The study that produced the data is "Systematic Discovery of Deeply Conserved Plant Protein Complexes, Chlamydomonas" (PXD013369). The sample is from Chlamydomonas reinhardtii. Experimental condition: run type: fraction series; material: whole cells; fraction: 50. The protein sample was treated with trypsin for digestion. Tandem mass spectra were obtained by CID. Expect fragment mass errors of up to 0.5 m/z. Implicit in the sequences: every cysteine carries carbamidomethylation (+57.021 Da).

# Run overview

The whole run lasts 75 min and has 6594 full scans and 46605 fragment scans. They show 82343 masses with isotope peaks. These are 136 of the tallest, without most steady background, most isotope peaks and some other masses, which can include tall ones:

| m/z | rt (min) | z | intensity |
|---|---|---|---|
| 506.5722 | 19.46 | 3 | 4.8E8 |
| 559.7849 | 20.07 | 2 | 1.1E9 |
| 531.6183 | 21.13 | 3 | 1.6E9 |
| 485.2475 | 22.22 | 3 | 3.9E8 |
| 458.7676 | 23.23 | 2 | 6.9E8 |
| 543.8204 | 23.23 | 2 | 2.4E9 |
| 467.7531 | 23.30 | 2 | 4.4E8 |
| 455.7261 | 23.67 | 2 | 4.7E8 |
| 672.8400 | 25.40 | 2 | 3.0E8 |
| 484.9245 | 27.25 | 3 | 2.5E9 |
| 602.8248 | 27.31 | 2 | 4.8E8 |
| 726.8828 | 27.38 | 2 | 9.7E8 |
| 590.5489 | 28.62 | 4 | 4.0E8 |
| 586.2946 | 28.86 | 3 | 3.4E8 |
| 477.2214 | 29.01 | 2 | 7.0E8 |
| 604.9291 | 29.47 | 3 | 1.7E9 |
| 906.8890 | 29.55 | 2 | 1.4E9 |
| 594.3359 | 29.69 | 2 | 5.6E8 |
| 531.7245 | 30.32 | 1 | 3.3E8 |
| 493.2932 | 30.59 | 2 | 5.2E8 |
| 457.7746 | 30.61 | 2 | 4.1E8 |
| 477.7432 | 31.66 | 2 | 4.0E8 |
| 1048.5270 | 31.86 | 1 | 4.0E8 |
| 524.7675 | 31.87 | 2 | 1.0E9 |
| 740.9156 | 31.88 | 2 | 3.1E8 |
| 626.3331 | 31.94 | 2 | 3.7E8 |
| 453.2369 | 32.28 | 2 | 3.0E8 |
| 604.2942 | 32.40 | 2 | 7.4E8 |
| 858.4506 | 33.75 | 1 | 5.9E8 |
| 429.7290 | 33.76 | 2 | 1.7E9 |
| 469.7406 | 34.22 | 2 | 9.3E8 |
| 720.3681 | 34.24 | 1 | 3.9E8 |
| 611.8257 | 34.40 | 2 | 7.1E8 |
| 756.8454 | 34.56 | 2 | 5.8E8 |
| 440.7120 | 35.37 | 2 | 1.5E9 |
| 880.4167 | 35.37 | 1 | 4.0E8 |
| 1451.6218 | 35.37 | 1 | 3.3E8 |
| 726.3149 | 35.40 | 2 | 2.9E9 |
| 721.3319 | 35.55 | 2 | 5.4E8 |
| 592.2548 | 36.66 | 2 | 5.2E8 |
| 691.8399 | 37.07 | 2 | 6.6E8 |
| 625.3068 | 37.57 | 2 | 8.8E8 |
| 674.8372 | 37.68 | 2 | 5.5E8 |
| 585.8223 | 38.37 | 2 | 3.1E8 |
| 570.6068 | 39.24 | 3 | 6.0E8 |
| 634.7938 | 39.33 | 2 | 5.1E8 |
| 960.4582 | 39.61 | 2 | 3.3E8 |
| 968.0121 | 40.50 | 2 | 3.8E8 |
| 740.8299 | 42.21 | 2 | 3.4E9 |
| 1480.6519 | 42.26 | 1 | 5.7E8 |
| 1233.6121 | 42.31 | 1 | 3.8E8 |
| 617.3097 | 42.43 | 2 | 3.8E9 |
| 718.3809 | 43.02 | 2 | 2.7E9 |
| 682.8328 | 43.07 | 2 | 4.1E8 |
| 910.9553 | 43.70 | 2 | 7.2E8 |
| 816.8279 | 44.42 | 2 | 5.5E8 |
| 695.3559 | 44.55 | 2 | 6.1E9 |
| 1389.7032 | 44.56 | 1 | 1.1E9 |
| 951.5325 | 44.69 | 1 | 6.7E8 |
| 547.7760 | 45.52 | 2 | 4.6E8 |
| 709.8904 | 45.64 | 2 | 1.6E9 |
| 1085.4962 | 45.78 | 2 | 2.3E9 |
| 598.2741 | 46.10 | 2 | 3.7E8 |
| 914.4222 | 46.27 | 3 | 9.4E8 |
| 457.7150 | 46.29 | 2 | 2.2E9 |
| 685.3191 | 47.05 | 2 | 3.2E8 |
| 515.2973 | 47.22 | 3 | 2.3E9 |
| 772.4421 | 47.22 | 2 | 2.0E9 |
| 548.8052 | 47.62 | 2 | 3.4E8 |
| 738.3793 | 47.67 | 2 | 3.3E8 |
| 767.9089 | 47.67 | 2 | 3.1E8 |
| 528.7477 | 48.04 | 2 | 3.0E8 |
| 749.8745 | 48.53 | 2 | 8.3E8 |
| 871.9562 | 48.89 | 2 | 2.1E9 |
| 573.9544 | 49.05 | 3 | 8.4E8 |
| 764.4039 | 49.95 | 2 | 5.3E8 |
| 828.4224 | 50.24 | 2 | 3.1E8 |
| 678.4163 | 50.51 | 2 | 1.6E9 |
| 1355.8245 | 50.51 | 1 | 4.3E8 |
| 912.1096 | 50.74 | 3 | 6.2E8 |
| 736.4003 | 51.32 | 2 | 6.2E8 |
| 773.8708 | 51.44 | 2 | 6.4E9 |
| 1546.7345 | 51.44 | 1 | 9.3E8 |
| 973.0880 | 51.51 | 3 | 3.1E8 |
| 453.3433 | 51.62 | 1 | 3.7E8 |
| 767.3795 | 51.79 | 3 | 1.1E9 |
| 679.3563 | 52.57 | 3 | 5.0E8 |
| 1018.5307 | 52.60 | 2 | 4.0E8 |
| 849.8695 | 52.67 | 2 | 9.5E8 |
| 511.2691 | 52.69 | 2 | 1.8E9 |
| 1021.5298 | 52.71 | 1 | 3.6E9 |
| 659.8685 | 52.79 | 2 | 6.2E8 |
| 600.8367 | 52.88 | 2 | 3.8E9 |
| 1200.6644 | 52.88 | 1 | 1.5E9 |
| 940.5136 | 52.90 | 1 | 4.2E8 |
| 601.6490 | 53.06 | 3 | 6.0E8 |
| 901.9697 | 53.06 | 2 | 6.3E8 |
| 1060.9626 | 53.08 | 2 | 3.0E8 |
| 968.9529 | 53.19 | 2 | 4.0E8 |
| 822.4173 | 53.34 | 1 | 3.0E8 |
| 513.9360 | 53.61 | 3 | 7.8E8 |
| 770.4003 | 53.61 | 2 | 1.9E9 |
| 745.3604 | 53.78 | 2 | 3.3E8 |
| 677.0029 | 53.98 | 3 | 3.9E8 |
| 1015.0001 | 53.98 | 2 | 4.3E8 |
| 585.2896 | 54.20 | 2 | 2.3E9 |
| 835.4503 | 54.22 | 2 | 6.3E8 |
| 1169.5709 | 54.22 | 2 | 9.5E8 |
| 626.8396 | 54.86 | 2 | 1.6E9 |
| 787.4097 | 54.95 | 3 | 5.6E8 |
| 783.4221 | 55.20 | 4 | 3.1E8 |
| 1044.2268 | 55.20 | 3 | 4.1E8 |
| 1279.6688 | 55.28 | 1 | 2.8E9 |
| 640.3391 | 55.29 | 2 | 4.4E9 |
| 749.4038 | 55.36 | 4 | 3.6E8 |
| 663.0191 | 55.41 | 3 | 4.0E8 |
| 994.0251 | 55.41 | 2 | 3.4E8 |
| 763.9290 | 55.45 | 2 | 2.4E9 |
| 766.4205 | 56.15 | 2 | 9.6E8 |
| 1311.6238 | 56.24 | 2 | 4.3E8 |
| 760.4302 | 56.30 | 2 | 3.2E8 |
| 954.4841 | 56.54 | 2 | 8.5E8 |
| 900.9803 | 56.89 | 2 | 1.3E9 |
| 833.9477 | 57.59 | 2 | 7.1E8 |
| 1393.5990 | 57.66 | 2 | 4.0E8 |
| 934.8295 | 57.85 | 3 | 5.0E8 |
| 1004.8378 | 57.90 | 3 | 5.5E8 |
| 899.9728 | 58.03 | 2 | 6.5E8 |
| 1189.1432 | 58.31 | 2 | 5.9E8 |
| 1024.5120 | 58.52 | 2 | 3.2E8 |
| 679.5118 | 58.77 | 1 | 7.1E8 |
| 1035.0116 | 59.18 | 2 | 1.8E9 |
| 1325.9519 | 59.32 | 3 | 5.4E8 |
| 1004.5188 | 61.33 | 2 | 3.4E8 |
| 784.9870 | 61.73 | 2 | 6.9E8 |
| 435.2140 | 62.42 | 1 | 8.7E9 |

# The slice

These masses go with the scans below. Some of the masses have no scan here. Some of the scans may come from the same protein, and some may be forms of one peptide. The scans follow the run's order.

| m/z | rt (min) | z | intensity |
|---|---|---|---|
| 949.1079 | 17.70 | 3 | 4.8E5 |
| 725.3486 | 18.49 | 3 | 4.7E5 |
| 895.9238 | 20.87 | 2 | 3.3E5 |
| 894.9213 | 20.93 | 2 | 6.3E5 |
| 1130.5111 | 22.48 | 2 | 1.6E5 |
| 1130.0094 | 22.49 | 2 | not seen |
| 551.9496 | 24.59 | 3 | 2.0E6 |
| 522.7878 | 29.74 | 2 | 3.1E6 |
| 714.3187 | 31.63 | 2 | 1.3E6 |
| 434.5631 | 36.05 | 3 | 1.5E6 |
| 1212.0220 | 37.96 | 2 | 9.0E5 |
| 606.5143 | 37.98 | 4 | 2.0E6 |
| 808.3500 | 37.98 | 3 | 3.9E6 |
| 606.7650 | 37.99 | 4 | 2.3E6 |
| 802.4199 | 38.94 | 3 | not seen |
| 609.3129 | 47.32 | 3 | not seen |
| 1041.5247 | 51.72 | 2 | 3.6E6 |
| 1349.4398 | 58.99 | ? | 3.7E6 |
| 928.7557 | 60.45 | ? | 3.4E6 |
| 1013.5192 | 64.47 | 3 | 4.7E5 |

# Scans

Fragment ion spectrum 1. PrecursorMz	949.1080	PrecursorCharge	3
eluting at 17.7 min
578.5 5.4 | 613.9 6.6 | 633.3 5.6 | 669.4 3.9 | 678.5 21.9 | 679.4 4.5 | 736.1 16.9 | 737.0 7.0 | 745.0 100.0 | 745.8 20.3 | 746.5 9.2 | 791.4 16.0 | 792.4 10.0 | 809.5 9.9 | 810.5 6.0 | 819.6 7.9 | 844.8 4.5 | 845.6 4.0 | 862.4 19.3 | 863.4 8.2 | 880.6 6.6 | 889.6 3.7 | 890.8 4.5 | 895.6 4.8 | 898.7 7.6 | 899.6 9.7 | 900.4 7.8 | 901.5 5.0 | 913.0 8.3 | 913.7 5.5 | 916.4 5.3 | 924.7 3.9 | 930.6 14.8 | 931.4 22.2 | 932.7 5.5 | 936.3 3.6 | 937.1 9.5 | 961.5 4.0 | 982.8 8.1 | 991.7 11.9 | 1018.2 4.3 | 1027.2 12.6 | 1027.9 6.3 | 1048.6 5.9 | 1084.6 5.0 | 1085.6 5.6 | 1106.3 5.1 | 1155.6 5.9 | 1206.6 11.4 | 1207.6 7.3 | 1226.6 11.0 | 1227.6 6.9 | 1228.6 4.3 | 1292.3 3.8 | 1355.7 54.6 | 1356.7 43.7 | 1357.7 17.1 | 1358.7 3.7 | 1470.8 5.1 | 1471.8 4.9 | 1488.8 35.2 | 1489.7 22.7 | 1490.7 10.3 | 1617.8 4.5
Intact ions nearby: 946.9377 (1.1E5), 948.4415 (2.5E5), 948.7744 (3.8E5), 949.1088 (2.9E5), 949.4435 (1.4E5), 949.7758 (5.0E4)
Suggested sequence: AAQGEKDQQQAAEPGQGTSVAGTGEDAGGK picked at isotope +2, probable
Fragment ions:
mz,ion
633.3,y7
791.4,y9
862.4,y10
961.5,y11
1048.6,y12
1206.6,y14
1488.8,y17
745.0,y17^2+
1617.8,y18
809.5,y18^2+
880.6,y20^2+
1084.6,b10
1155.6,b11
1226.6,b12
613.9,b12^2+
1355.7,b13
678.5,b13^2+
819.6,b16^2+
898.7,b18^2+
991.7,b20^2+
1027.2,b21^2+
1106.3,b23^2+
1292.3,b27^2+
736.1,y17-H2O^2+
746.5,b15-H2O^2+
982.8,b20-H2O^2+
792.4,y9 iso1
863.4,y10 iso1
1207.6,y14 iso1
1227.6,b12 iso1
1356.7,b13 iso1
1489.7,y17 iso1

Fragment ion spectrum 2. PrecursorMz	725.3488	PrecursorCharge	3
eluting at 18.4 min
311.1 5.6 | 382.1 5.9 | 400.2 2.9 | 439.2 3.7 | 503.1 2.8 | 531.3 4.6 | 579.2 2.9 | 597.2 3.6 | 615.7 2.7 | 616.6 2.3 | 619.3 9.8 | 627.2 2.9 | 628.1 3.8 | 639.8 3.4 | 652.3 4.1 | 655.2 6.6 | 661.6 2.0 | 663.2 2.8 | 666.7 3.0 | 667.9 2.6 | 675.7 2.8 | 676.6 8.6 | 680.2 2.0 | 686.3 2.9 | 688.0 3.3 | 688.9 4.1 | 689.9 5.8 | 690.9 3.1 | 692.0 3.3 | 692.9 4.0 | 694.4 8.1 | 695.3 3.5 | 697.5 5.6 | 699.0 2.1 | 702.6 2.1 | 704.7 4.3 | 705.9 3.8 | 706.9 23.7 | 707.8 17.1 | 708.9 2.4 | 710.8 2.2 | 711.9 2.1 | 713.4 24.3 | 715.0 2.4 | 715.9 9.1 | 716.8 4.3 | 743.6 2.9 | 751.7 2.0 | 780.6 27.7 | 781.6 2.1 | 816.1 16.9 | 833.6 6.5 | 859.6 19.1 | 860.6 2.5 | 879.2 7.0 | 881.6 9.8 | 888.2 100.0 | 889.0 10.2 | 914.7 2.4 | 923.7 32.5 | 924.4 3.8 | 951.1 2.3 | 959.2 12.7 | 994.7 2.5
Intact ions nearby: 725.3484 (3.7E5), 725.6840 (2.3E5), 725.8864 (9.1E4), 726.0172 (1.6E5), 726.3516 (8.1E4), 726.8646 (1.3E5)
Suggested sequence: EGAAAGSAGQAGEGSLAAGEKEQK, secure
Fragment ions:
mz,ion
652.3,y13^2+
780.6,y16^2+
816.1,y17^2+
859.6,y18^2+
888.2,y19^2+
923.7,y20^2+
959.2,y21^2+
400.2,b5

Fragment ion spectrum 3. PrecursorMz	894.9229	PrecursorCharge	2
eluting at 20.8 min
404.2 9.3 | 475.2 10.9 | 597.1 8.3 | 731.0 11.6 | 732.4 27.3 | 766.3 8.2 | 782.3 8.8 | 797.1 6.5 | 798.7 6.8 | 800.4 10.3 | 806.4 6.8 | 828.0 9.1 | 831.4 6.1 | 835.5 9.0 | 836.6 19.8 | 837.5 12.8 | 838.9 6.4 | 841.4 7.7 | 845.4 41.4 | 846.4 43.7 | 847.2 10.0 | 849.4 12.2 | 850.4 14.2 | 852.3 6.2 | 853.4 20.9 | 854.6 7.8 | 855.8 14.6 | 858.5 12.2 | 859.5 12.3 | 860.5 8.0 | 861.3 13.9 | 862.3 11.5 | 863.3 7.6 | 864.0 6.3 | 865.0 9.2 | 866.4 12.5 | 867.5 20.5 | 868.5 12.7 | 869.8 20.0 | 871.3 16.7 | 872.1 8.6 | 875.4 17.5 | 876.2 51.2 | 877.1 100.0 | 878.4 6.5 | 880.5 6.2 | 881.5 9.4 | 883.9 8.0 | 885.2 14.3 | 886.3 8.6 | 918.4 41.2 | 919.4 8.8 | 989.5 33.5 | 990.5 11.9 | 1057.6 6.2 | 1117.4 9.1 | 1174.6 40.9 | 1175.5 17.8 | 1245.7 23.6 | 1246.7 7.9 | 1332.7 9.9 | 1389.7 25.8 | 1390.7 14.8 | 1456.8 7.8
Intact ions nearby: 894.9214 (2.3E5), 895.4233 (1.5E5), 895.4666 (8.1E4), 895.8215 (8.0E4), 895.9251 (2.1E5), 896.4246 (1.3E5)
Suggested sequence: EGAAAGSAGQAGEGSLAAGEK, secure
Fragment ions:
mz,ion
404.2,y4
475.2,y5
732.4,y8
861.3,y9
918.4,y10
989.5,y11
1117.4,y12
1174.6,y13
1245.7,y14
1332.7,y15
1389.7,y16
731.0,y17^2+
766.3,y18^2+
800.4,b10
871.3,b11
1057.6,b13
1456.8,b18
782.3,b10-H2O
853.4,b11-H2O
872.1,b11 iso1
919.4,y10 iso1
990.5,y11 iso1
1175.5,y13 iso1
1246.7,y14 iso1
1390.7,y16 iso1

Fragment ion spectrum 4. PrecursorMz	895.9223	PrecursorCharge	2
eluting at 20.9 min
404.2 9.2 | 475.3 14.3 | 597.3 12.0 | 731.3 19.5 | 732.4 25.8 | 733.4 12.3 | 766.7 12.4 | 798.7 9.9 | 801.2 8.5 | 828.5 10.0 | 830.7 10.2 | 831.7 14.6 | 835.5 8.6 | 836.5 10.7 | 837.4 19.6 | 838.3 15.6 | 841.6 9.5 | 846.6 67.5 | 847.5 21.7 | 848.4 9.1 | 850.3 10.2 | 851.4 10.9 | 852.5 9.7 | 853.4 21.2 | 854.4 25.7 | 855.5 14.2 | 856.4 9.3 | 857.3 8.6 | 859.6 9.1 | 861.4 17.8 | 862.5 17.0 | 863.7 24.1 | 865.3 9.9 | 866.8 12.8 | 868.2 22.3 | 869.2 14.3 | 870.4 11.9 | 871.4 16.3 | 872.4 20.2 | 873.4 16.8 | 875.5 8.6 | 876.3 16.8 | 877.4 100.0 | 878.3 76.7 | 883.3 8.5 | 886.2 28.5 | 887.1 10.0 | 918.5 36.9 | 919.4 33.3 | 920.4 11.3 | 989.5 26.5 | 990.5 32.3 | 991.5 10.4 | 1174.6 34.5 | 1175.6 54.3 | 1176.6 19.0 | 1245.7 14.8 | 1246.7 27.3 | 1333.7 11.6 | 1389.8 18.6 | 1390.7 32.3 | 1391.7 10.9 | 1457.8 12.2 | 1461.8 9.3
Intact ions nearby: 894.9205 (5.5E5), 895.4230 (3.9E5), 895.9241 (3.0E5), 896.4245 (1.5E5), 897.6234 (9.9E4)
Suggested sequence: EGAAAGSAGQ(deam)AGEGSLAAGEK picked at isotope +1, favoured; alternatively EGAAAGSAGQAGEGSLAAGEK picked at isotope +2, outside chance
A deamidated peptide is hard to tell from a heavier isotope of the unmodified one.
Fragment ions (best match):
mz,ion
404.2,y4
475.3,y5
732.4,y8
861.4,y9
918.5,y10
989.5,y11
1175.6,y13
1246.7,y14
1333.7,y15
1390.7,y16
1461.8,y17
801.2,b10
872.4,b11
1457.8,b18
597.3,b8-H2O
854.4,b11-H2O
733.4,y8 iso1
855.5,b11-H2O iso1
1176.6,y13 iso1
1391.7,y16 iso1

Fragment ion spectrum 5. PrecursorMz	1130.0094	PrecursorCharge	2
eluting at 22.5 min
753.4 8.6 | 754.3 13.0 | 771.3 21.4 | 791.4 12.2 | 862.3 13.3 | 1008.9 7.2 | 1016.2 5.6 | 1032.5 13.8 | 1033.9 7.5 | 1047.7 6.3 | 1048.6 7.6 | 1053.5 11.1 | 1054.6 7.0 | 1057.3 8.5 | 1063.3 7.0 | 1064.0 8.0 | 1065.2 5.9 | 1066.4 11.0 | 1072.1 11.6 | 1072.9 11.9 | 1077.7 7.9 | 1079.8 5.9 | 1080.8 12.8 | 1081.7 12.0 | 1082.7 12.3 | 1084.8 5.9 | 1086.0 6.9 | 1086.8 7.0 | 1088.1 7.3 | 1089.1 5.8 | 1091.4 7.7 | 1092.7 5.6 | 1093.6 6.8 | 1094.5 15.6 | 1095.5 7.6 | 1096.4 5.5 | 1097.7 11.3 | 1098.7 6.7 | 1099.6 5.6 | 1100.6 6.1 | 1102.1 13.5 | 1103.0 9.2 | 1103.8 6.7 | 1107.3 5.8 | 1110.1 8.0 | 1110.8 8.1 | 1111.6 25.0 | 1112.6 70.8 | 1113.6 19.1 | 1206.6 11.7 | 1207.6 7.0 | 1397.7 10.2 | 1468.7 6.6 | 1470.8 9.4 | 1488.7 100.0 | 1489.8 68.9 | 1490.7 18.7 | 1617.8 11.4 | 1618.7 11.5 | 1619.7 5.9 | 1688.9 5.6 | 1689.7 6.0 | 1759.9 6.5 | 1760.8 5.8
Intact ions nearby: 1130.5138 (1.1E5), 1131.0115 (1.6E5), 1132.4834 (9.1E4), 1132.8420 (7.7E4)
Suggested sequence: DQQQAAEPGQGTSVAGTGEDAGGK, probable
Fragment ions:
mz,ion
791.4,y9
862.3,y10
1048.6,y12
1206.6,y14
1488.7,y17
1617.8,y18
1688.9,y19
1759.9,y20
771.3,b7
1053.5,b10
1397.7,b14
1468.7,b15
753.4,b7-H2O
754.3,b7-NH3
1093.6,b11-NH3
1054.6,b10 iso1
1207.6,y14 iso1
1489.8,y17 iso1
1618.7,y18 iso1
1760.8,y20 iso1

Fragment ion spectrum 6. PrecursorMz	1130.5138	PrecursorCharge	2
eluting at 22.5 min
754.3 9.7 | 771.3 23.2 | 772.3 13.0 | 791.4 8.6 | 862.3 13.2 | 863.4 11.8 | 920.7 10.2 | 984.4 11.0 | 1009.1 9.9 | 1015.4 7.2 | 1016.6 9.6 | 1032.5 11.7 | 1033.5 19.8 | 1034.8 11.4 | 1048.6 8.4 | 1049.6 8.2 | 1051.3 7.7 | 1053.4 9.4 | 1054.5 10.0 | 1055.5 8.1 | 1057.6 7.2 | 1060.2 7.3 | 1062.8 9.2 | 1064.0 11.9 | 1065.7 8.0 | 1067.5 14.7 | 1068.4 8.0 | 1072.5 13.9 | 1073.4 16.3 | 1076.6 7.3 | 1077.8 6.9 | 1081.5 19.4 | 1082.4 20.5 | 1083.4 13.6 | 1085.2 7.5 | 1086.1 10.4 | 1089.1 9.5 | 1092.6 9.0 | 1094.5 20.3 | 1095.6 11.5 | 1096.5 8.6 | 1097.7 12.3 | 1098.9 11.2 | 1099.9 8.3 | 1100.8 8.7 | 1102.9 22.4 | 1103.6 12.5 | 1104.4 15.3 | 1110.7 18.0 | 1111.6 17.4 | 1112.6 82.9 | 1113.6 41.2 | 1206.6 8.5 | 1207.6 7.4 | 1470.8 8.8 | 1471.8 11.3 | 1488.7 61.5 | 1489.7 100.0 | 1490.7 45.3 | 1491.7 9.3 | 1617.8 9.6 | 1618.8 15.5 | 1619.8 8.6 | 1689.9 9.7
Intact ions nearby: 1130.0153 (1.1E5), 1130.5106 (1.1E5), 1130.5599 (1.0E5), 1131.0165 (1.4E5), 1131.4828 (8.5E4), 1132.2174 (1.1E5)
Suggested sequence: DQQQAAEPGQGTSVAGTGEDAGGK picked at isotope +1, favoured
Fragment ions:
mz,ion
791.4,y9
862.3,y10
1048.6,y12
1206.6,y14
1488.7,y17
1617.8,y18
1072.5,y23^2+
771.3,b7
1053.4,b10
754.3,b7-NH3
1082.4,a11
772.3,b7 iso1
1207.6,y14 iso1

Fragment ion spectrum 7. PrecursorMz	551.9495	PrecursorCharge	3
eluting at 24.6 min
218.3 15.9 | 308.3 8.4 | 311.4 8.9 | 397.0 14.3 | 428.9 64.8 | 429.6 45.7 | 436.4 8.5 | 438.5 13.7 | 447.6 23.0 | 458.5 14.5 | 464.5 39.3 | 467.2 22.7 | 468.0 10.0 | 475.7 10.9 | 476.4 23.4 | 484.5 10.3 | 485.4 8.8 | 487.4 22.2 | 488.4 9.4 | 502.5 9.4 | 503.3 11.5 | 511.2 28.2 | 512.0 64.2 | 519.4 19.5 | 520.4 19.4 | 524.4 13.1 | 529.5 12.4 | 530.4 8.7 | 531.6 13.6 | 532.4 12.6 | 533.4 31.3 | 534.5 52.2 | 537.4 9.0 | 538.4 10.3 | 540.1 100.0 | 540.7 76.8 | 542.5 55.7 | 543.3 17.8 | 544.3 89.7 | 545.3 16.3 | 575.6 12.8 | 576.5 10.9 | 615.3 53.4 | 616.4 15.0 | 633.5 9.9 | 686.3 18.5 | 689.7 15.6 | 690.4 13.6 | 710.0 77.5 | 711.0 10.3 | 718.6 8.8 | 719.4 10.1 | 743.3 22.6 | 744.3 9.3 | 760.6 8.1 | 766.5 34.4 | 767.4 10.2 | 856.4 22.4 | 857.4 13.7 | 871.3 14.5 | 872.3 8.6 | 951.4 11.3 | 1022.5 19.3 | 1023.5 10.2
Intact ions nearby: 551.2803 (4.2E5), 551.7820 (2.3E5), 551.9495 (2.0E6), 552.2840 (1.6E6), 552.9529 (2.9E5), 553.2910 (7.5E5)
Suggested sequence: QFILHGNTGAAGGPDAK, secure
Fragment ions:
mz,ion
218.3,y2
487.4,y5
544.3,y6
615.3,y7
308.3,y7^2+
686.3,y8
743.3,y9
633.5,y14^2+
710.0,b15-H2O^2+
488.4,y5 iso1
545.3,y6 iso1
616.4,y7 iso1
744.3,y9 iso1

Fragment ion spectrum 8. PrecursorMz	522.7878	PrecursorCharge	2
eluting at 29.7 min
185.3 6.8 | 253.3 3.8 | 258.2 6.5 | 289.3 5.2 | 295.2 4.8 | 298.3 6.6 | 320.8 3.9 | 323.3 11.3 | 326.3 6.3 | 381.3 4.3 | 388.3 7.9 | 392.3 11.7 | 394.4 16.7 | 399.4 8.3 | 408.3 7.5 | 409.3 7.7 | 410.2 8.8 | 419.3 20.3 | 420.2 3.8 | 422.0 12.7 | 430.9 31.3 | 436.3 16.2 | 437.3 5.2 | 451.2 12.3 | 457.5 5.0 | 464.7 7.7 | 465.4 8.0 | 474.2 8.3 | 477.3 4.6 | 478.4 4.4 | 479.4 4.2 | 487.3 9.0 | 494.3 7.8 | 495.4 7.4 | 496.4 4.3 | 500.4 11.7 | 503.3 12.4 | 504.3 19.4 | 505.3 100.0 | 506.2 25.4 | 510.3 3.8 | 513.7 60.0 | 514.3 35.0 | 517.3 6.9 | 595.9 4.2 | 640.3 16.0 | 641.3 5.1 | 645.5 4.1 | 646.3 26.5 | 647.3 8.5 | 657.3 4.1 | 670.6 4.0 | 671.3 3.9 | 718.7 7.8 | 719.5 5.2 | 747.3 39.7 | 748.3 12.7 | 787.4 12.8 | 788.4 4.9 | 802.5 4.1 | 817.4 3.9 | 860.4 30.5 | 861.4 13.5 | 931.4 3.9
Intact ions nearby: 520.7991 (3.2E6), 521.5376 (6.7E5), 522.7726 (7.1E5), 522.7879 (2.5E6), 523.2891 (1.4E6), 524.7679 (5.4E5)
Suggested sequence: LALTEEVNR, secure
Fragment ions:
mz,ion
289.3,y2
388.3,y3
517.3,y4
646.3,y5
747.3,y6
860.4,y7
430.9,y7^2+
931.4,y8
185.3,b2
298.3,b3
399.4,b4
657.3,b6
381.3,b4-H2O
510.3,b5-H2O
513.7,prec-H2O^2+
647.3,y5 iso1
748.3,y6 iso1
861.4,y7 iso1

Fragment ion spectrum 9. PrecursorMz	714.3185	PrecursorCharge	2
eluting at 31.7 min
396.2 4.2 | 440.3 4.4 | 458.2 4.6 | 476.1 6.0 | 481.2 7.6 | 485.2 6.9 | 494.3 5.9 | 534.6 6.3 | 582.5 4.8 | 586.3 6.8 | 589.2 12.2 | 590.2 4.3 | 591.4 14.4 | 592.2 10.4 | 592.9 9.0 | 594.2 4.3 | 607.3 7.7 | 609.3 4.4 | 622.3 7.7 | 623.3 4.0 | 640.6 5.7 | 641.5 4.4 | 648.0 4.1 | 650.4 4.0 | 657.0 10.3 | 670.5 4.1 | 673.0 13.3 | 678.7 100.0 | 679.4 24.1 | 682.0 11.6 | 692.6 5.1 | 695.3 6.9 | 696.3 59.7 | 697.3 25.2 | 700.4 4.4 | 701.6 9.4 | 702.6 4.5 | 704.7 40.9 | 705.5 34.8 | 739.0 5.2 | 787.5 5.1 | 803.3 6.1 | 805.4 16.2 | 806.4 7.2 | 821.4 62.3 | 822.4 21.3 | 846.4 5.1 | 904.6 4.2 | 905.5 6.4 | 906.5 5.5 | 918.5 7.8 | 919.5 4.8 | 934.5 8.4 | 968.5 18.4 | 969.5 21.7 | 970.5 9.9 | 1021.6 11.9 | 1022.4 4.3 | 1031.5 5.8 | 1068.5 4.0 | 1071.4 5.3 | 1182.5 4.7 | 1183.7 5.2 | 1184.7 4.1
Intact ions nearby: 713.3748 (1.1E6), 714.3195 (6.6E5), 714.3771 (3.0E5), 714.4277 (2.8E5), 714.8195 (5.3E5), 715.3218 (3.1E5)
Suggested sequence: DMCSLPDDHPLK, secure
Fragment ions:
mz,ion
609.3,y5
821.4,y7
1021.6,y9
657.0,y11^2+
607.3,b5
1071.4,b9
803.3,y7-H2O
476.1,b4-H2O
589.2,b5-H2O
591.4,y5-H2O or y10^2+
934.5,y8 or b8
590.2,b5-H2O iso1
822.4,y7 iso1
1022.4,y9 iso1

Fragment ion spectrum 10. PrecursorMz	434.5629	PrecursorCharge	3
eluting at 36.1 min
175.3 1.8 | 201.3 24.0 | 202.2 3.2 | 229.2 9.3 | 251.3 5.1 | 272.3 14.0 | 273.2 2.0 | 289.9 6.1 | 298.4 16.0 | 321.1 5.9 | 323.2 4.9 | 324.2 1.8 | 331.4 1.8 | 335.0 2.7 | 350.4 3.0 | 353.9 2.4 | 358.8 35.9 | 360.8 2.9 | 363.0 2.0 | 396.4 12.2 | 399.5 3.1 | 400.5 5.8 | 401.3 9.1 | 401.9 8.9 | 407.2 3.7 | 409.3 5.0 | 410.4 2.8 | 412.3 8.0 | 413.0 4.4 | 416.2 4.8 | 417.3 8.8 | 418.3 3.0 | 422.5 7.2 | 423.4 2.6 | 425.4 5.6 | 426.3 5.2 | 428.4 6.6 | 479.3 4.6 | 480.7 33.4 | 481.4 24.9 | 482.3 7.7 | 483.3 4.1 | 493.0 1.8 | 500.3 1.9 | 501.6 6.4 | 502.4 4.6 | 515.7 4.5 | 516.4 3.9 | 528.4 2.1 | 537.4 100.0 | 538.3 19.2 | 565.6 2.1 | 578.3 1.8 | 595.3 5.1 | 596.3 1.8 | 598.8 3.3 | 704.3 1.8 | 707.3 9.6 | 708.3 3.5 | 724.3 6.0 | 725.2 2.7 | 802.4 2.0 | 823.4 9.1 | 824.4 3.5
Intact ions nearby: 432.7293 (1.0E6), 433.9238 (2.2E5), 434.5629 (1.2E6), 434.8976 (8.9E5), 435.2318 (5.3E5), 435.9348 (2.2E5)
Suggested sequence: DIIHVEWHPR, secure
Fragment ions:
mz,ion
272.3,y2
409.3,y3
595.3,y4
298.4,y4^2+
724.3,y5
823.4,y6
412.3,y6^2+
480.7,y7^2+
537.4,y8^2+
358.8,y8^3+
396.4,y9^3+
229.2,b2
479.3,b4
578.3,b5
707.3,b6
201.3,a2
596.3,y4 iso1
708.3,b6 iso1
725.2,y5 iso1
824.4,y6 iso1

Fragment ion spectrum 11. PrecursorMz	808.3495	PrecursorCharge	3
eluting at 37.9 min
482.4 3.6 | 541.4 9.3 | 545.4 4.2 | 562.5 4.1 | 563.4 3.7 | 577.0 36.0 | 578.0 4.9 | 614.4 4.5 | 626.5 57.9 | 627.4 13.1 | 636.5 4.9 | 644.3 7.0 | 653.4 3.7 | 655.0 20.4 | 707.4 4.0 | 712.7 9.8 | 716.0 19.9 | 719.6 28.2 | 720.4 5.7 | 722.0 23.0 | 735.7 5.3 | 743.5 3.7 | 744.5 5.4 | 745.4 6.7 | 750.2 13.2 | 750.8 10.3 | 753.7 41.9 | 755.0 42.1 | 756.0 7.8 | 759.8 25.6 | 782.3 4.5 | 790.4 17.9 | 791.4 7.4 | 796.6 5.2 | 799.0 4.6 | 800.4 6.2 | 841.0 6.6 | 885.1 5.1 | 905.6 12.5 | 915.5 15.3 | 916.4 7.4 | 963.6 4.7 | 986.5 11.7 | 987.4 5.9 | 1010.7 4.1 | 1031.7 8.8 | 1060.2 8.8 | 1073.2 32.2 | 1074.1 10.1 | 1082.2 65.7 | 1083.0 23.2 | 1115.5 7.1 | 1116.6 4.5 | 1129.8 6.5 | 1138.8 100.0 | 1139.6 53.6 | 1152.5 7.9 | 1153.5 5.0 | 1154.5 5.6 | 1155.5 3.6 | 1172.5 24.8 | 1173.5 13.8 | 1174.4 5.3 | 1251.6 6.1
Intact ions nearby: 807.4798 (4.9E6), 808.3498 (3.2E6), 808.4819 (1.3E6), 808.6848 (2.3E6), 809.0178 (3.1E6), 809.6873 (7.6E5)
Suggested sequence: KGGHEWDAEAAVGEADGEDHTLE, secure
Fragment ions:
mz,ion
614.4,y5
743.5,y6
800.4,y7
915.5,y8
986.5,y9
1115.5,y10
1172.5,y11
707.4,y14^2+
1010.7,b9
541.4,b10^2+
1152.5,b11
577.0,b11^2+
1251.6,b12
626.5,b12^2+
655.0,b13^2+
719.6,b14^2+
755.0,b15^2+
841.0,b17^2+
905.6,b18^2+
1031.7,b20^2+
1082.2,b21^2+
1138.8,b22^2+
1073.2,b21-H2O^2+
722.0,b21^3+ or y20-H2O^3+
759.8,b22^3+ or y22-H2O^3+
916.4,y8 iso1
987.4,y9 iso1
1116.6,y10 iso1
1153.5,b11 iso1
1173.5,y11 iso1

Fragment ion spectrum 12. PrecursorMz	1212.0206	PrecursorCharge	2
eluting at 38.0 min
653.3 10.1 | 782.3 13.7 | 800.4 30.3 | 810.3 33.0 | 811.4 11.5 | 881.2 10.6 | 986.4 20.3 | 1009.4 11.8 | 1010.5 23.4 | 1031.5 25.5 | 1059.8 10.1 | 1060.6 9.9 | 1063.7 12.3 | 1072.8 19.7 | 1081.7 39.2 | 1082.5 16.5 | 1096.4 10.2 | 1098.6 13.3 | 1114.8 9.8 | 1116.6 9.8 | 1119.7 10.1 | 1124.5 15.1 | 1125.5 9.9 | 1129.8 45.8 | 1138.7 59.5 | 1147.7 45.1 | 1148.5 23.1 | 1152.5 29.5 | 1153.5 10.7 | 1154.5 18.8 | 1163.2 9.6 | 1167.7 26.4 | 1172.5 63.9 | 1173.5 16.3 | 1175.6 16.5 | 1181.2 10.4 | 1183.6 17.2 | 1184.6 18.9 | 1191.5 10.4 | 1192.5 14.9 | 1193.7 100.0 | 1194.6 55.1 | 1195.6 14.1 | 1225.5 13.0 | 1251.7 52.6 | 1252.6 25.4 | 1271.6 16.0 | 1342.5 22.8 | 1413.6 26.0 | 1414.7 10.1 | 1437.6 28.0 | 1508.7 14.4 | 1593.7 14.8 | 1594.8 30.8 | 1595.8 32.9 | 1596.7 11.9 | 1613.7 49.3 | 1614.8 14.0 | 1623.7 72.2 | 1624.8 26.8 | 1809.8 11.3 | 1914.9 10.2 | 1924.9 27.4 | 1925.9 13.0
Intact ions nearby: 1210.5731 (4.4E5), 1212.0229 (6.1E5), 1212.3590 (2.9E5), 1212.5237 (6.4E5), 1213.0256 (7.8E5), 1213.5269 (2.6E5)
Same neutral mass as scan 11, at another charge and at about the same time. The peaks in common include that scan's b9, b11, b12, b20^2+, b22^2+, y7, y9 and y11.
Suggested sequence: KGGHEWDAEAAVGEADGEDHTLE, secure
Fragment ions:
mz,ion
800.4,y7
986.4,y9
1172.5,y11
1271.6,y12
1342.5,y13
1413.6,y14
1613.7,y16
1914.9,y18
1119.7,y21^2+
810.3,b7
1010.5,b9
1081.7,b10
1152.5,b11
1251.7,b12
1437.6,b14
1508.7,b15
1623.7,b16
1809.8,b18
1924.9,b19
1031.5,b20^2+
1138.7,b22^2+
1154.5,y11-H2O
1124.5,a11
782.3,a7 or y7-H2O
811.4,b7 iso1
1082.5,b10 iso1
1153.5,b11 iso1
1173.5,y11 iso1
1252.6,b12 iso1
1414.7,y14 iso1
1614.8,y16 iso1
1624.8,b16 iso1
1925.9,b19 iso1

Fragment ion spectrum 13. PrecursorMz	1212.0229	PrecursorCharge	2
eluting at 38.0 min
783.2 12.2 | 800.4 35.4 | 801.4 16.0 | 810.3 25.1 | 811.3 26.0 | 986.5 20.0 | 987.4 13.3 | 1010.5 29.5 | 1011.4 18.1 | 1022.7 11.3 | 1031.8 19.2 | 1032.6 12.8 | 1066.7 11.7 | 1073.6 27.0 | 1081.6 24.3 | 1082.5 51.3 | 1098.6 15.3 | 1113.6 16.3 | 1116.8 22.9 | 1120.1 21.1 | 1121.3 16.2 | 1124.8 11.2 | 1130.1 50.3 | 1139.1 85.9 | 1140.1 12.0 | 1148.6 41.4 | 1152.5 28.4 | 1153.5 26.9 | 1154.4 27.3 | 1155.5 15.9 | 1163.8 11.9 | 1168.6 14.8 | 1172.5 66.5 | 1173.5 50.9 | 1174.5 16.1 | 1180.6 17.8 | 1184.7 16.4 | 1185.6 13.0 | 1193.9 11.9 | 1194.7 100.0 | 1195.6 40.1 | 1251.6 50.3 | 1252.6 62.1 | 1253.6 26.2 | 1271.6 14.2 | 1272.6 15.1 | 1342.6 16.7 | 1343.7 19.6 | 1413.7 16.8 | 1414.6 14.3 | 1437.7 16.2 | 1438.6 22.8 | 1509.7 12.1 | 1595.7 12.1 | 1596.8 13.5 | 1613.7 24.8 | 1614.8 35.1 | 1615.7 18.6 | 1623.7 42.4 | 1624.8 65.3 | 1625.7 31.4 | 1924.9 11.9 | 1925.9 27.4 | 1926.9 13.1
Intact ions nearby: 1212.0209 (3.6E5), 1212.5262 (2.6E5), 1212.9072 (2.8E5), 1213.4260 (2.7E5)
Same neutral mass as scan 11, in a different charge state and at about the same time. Recurring here: that scan's b9, b11, b12, y7, y9 and y11.
Suggested sequence: KGGHEWDAEAAVGEADGEDHTLE, probable
Fragment ions:
mz,ion
800.4,y7
986.5,y9
1172.5,y11
1271.6,y12
1342.6,y13
1413.7,y14
1613.7,y16
810.3,b7
1010.5,b9
1081.6,b10
1152.5,b11
1251.6,b12
1437.7,b14
1623.7,b16
1924.9,b19
1154.4,y11-H2O
1022.7,y19^2+ or b20-H2O^2+
1595.7,a16 or y16-H2O
801.4,y7 iso1
987.4,y9 iso1
1011.4,b9 iso1
1155.5,y11-H2O iso1
1173.5,y11 iso1
1414.6,y14 iso1

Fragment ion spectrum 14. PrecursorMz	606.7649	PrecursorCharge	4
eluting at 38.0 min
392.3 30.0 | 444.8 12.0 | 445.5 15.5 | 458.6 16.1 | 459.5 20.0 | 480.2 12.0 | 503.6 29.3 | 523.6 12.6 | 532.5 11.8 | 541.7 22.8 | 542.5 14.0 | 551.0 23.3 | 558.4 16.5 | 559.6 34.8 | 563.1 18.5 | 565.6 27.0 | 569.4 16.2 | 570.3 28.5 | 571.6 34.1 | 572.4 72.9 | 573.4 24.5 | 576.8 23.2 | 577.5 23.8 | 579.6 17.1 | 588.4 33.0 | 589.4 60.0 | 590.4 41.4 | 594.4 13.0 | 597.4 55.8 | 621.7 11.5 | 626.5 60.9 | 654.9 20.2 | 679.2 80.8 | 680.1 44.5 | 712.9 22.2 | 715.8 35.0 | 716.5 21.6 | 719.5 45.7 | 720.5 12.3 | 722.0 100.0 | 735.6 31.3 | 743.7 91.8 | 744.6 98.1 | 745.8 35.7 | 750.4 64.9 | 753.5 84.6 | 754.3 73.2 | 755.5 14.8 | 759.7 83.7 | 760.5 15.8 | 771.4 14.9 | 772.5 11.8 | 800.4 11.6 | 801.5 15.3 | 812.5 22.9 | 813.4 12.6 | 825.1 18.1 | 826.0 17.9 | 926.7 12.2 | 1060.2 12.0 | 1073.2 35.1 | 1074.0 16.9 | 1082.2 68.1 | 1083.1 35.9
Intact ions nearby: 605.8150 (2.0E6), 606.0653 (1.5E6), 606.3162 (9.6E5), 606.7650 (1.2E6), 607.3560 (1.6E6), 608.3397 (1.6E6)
Suggested sequence: KGGHEWDAEAAVGEADGEDHTLE picked at isotope +1, secure
Fragment ions:
mz,ion
800.4,y7
558.4,y10^2+
576.8,b11^2+
626.5,b12^2+
654.9,b13^2+
719.5,b14^2+
812.5,b16^2+
1082.2,b21^2+

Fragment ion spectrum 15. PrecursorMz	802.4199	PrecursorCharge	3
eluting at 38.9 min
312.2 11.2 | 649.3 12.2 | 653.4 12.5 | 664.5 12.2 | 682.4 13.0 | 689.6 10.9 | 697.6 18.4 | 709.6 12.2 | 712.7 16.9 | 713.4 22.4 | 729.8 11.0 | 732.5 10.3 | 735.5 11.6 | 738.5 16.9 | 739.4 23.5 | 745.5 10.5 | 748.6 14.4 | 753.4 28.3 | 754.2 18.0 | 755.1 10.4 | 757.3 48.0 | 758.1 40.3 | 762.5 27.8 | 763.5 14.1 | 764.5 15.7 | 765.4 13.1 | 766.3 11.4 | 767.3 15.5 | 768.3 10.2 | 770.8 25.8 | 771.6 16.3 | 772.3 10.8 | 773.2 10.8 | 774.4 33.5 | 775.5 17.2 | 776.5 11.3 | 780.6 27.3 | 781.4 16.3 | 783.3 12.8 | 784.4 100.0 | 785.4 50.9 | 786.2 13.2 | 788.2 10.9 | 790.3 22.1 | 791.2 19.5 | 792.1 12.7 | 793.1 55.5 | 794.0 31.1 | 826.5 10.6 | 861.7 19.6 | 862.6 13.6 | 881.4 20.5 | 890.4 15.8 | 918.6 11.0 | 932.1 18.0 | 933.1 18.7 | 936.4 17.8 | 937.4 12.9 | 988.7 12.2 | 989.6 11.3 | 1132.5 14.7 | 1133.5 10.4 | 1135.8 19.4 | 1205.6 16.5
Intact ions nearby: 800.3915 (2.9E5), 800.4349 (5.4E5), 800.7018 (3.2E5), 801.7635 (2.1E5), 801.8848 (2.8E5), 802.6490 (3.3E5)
Suggested sequence: ISDLIYRPHEEAVQALEQHR picked at isotope +1, probable
Fragment ions:
mz,ion
312.2,y2
682.4,y5
753.4,y6
881.4,y7
772.3,y13^2+
932.1,y15^2+
988.7,y16^2+
762.5,b13^2+
826.5,b14^2+
918.6,b16^2+
754.2,y6 iso1

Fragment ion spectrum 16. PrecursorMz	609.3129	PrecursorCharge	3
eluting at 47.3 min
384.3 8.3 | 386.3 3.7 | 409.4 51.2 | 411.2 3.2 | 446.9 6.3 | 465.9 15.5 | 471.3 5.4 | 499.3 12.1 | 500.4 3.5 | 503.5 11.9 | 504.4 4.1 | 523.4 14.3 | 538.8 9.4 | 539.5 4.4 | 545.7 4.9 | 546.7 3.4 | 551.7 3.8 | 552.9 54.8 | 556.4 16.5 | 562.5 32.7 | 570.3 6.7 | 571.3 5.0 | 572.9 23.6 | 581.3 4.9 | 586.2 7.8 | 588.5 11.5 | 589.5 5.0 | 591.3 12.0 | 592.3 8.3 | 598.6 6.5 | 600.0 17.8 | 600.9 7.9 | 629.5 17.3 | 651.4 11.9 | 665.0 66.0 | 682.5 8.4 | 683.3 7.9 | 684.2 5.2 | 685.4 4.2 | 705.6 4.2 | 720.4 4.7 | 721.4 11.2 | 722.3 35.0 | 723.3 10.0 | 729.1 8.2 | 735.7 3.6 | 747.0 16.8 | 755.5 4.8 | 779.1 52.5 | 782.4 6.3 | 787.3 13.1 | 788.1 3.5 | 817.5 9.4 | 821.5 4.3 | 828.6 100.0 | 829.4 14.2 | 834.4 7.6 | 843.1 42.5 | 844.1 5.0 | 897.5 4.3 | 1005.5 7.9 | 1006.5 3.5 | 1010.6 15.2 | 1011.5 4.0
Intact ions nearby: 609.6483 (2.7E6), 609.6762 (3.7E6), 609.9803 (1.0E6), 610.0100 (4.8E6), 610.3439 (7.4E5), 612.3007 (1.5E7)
Suggested sequence: not identified

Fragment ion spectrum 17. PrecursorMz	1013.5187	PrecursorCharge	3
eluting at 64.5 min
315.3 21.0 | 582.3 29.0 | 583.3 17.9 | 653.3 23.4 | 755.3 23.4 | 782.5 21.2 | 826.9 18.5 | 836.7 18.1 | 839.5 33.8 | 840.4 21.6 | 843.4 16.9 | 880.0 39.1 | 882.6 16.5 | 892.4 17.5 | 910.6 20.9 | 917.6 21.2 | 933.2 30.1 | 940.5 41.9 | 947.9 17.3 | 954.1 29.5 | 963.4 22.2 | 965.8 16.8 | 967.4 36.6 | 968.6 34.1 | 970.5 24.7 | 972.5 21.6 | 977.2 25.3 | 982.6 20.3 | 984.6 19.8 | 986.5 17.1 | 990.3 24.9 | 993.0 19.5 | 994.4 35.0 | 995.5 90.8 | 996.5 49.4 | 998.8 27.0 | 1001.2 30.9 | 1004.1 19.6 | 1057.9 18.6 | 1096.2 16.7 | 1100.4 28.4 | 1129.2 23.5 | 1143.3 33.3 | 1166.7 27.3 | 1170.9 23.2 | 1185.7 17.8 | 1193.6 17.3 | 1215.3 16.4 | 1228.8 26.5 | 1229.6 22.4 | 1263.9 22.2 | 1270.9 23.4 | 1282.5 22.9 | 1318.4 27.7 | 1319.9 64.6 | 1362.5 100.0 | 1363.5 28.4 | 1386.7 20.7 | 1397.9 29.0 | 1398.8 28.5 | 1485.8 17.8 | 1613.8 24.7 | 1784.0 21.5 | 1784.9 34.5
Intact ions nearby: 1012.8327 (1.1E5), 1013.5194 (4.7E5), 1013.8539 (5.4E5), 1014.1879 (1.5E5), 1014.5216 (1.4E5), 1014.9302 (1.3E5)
Suggested sequence: LCEVLTELAEDIVQGLAESGAGEAPAVAPK picked at isotope +1, probable
Fragment ions:
mz,ion
315.3,y3
582.3,y6
653.3,y7
782.5,y8
839.5,y9
910.6,y10
967.4,y11
940.5,y20^2+
1318.4,y27^2+
1386.7,b12
1485.8,b13
1613.8,b14
1784.0,b16
993.0,b18^2+
1100.4,b21^2+
1228.8,b24^2+
1362.5,b27^2+
1397.9,b28^2+
826.9,y18^2+ or b15-H2O^2+
892.4,b16^2+ or y10-H2O
840.4,y9 iso1

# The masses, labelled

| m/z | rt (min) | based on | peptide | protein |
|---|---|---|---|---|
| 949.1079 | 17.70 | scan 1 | AAQGEKDQQQAAEPGQGTSVAGTGEDAGGK picked at isotope +2 | Uncharacterized protein (A0A2K3DN52) |
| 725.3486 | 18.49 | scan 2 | EGAAAGSAGQAGEGSLAAGEKEQK | Uncharacterized protein (A0A2K3DN52) |
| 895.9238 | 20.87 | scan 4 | EGAAAGSAGQ(deam)AGEGSLAAGEK picked at isotope +1 (uncertain) | Uncharacterized protein (A0A2K3DN52) |
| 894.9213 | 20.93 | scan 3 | EGAAAGSAGQAGEGSLAAGEK | Uncharacterized protein (A0A2K3DN52) |
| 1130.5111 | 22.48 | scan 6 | DQQQAAEPGQGTSVAGTGEDAGGK picked at isotope +1 (uncertain) | Uncharacterized protein (A0A2K3DN52), if the peptide is right |
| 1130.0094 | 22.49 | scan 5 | DQQQAAEPGQGTSVAGTGEDAGGK | Uncharacterized protein (A0A2K3DN52) |
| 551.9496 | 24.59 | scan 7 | QFILHGNTGAAGGPDAK | Uncharacterized protein (A0A2K3DN52) |
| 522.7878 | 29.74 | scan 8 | LALTEEVNR | Uncharacterized protein (A0A2K3DS57) |
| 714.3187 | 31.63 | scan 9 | DMCSLPDDHPLK | Uncharacterized protein (A0A2K3DS57) |
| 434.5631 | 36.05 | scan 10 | DIIHVEWHPR | Uncharacterized protein (A0A2K3DN52) |
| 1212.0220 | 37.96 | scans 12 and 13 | KGGHEWDAEAAVGEADGEDHTLE | Uncharacterized protein (A0A2K3DS57) |
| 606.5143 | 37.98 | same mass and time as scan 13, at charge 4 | KGGHEWDAEAAVGEADGEDHTLE | Uncharacterized protein (A0A2K3DS57) |
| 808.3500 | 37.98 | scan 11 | KGGHEWDAEAAVGEADGEDHTLE | Uncharacterized protein (A0A2K3DS57) |
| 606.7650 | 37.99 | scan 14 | KGGHEWDAEAAVGEADGEDHTLE picked at isotope +1 | Uncharacterized protein (A0A2K3DS57) |
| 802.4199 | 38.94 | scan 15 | ISDLIYRPHEEAVQALEQHR picked at isotope +1 | Uncharacterized protein (A0A2K3DN52) |
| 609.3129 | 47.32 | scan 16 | unknown | - |
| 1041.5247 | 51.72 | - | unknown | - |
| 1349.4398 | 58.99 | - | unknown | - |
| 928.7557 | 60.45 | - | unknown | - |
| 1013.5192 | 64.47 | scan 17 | LCEVLTELAEDIVQGLAESGAGEAPAVAPK picked at isotope +1 | Uncharacterized protein (A0A2K3DS57) |

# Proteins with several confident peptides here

- Scans 1, 2, 3, 4, 5, 7, 10 and 15: 7 peptides of Uncharacterized protein (CHLRE_06g268450v5, A0A2K3DN52). These scans cover residues 345-354, 470-493, 499-528 and 619-655 of its 674 residues. Scan 6 may belong here too.
- Scans 8, 9, 11, 12, 13, 14 and 17: 4 peptides of Uncharacterized protein (CHLRE_05g246000v5, A0A2K3DS57). These scans cover residues 26-34, 36-65, 114-125 and 152-174 of its 174 residues.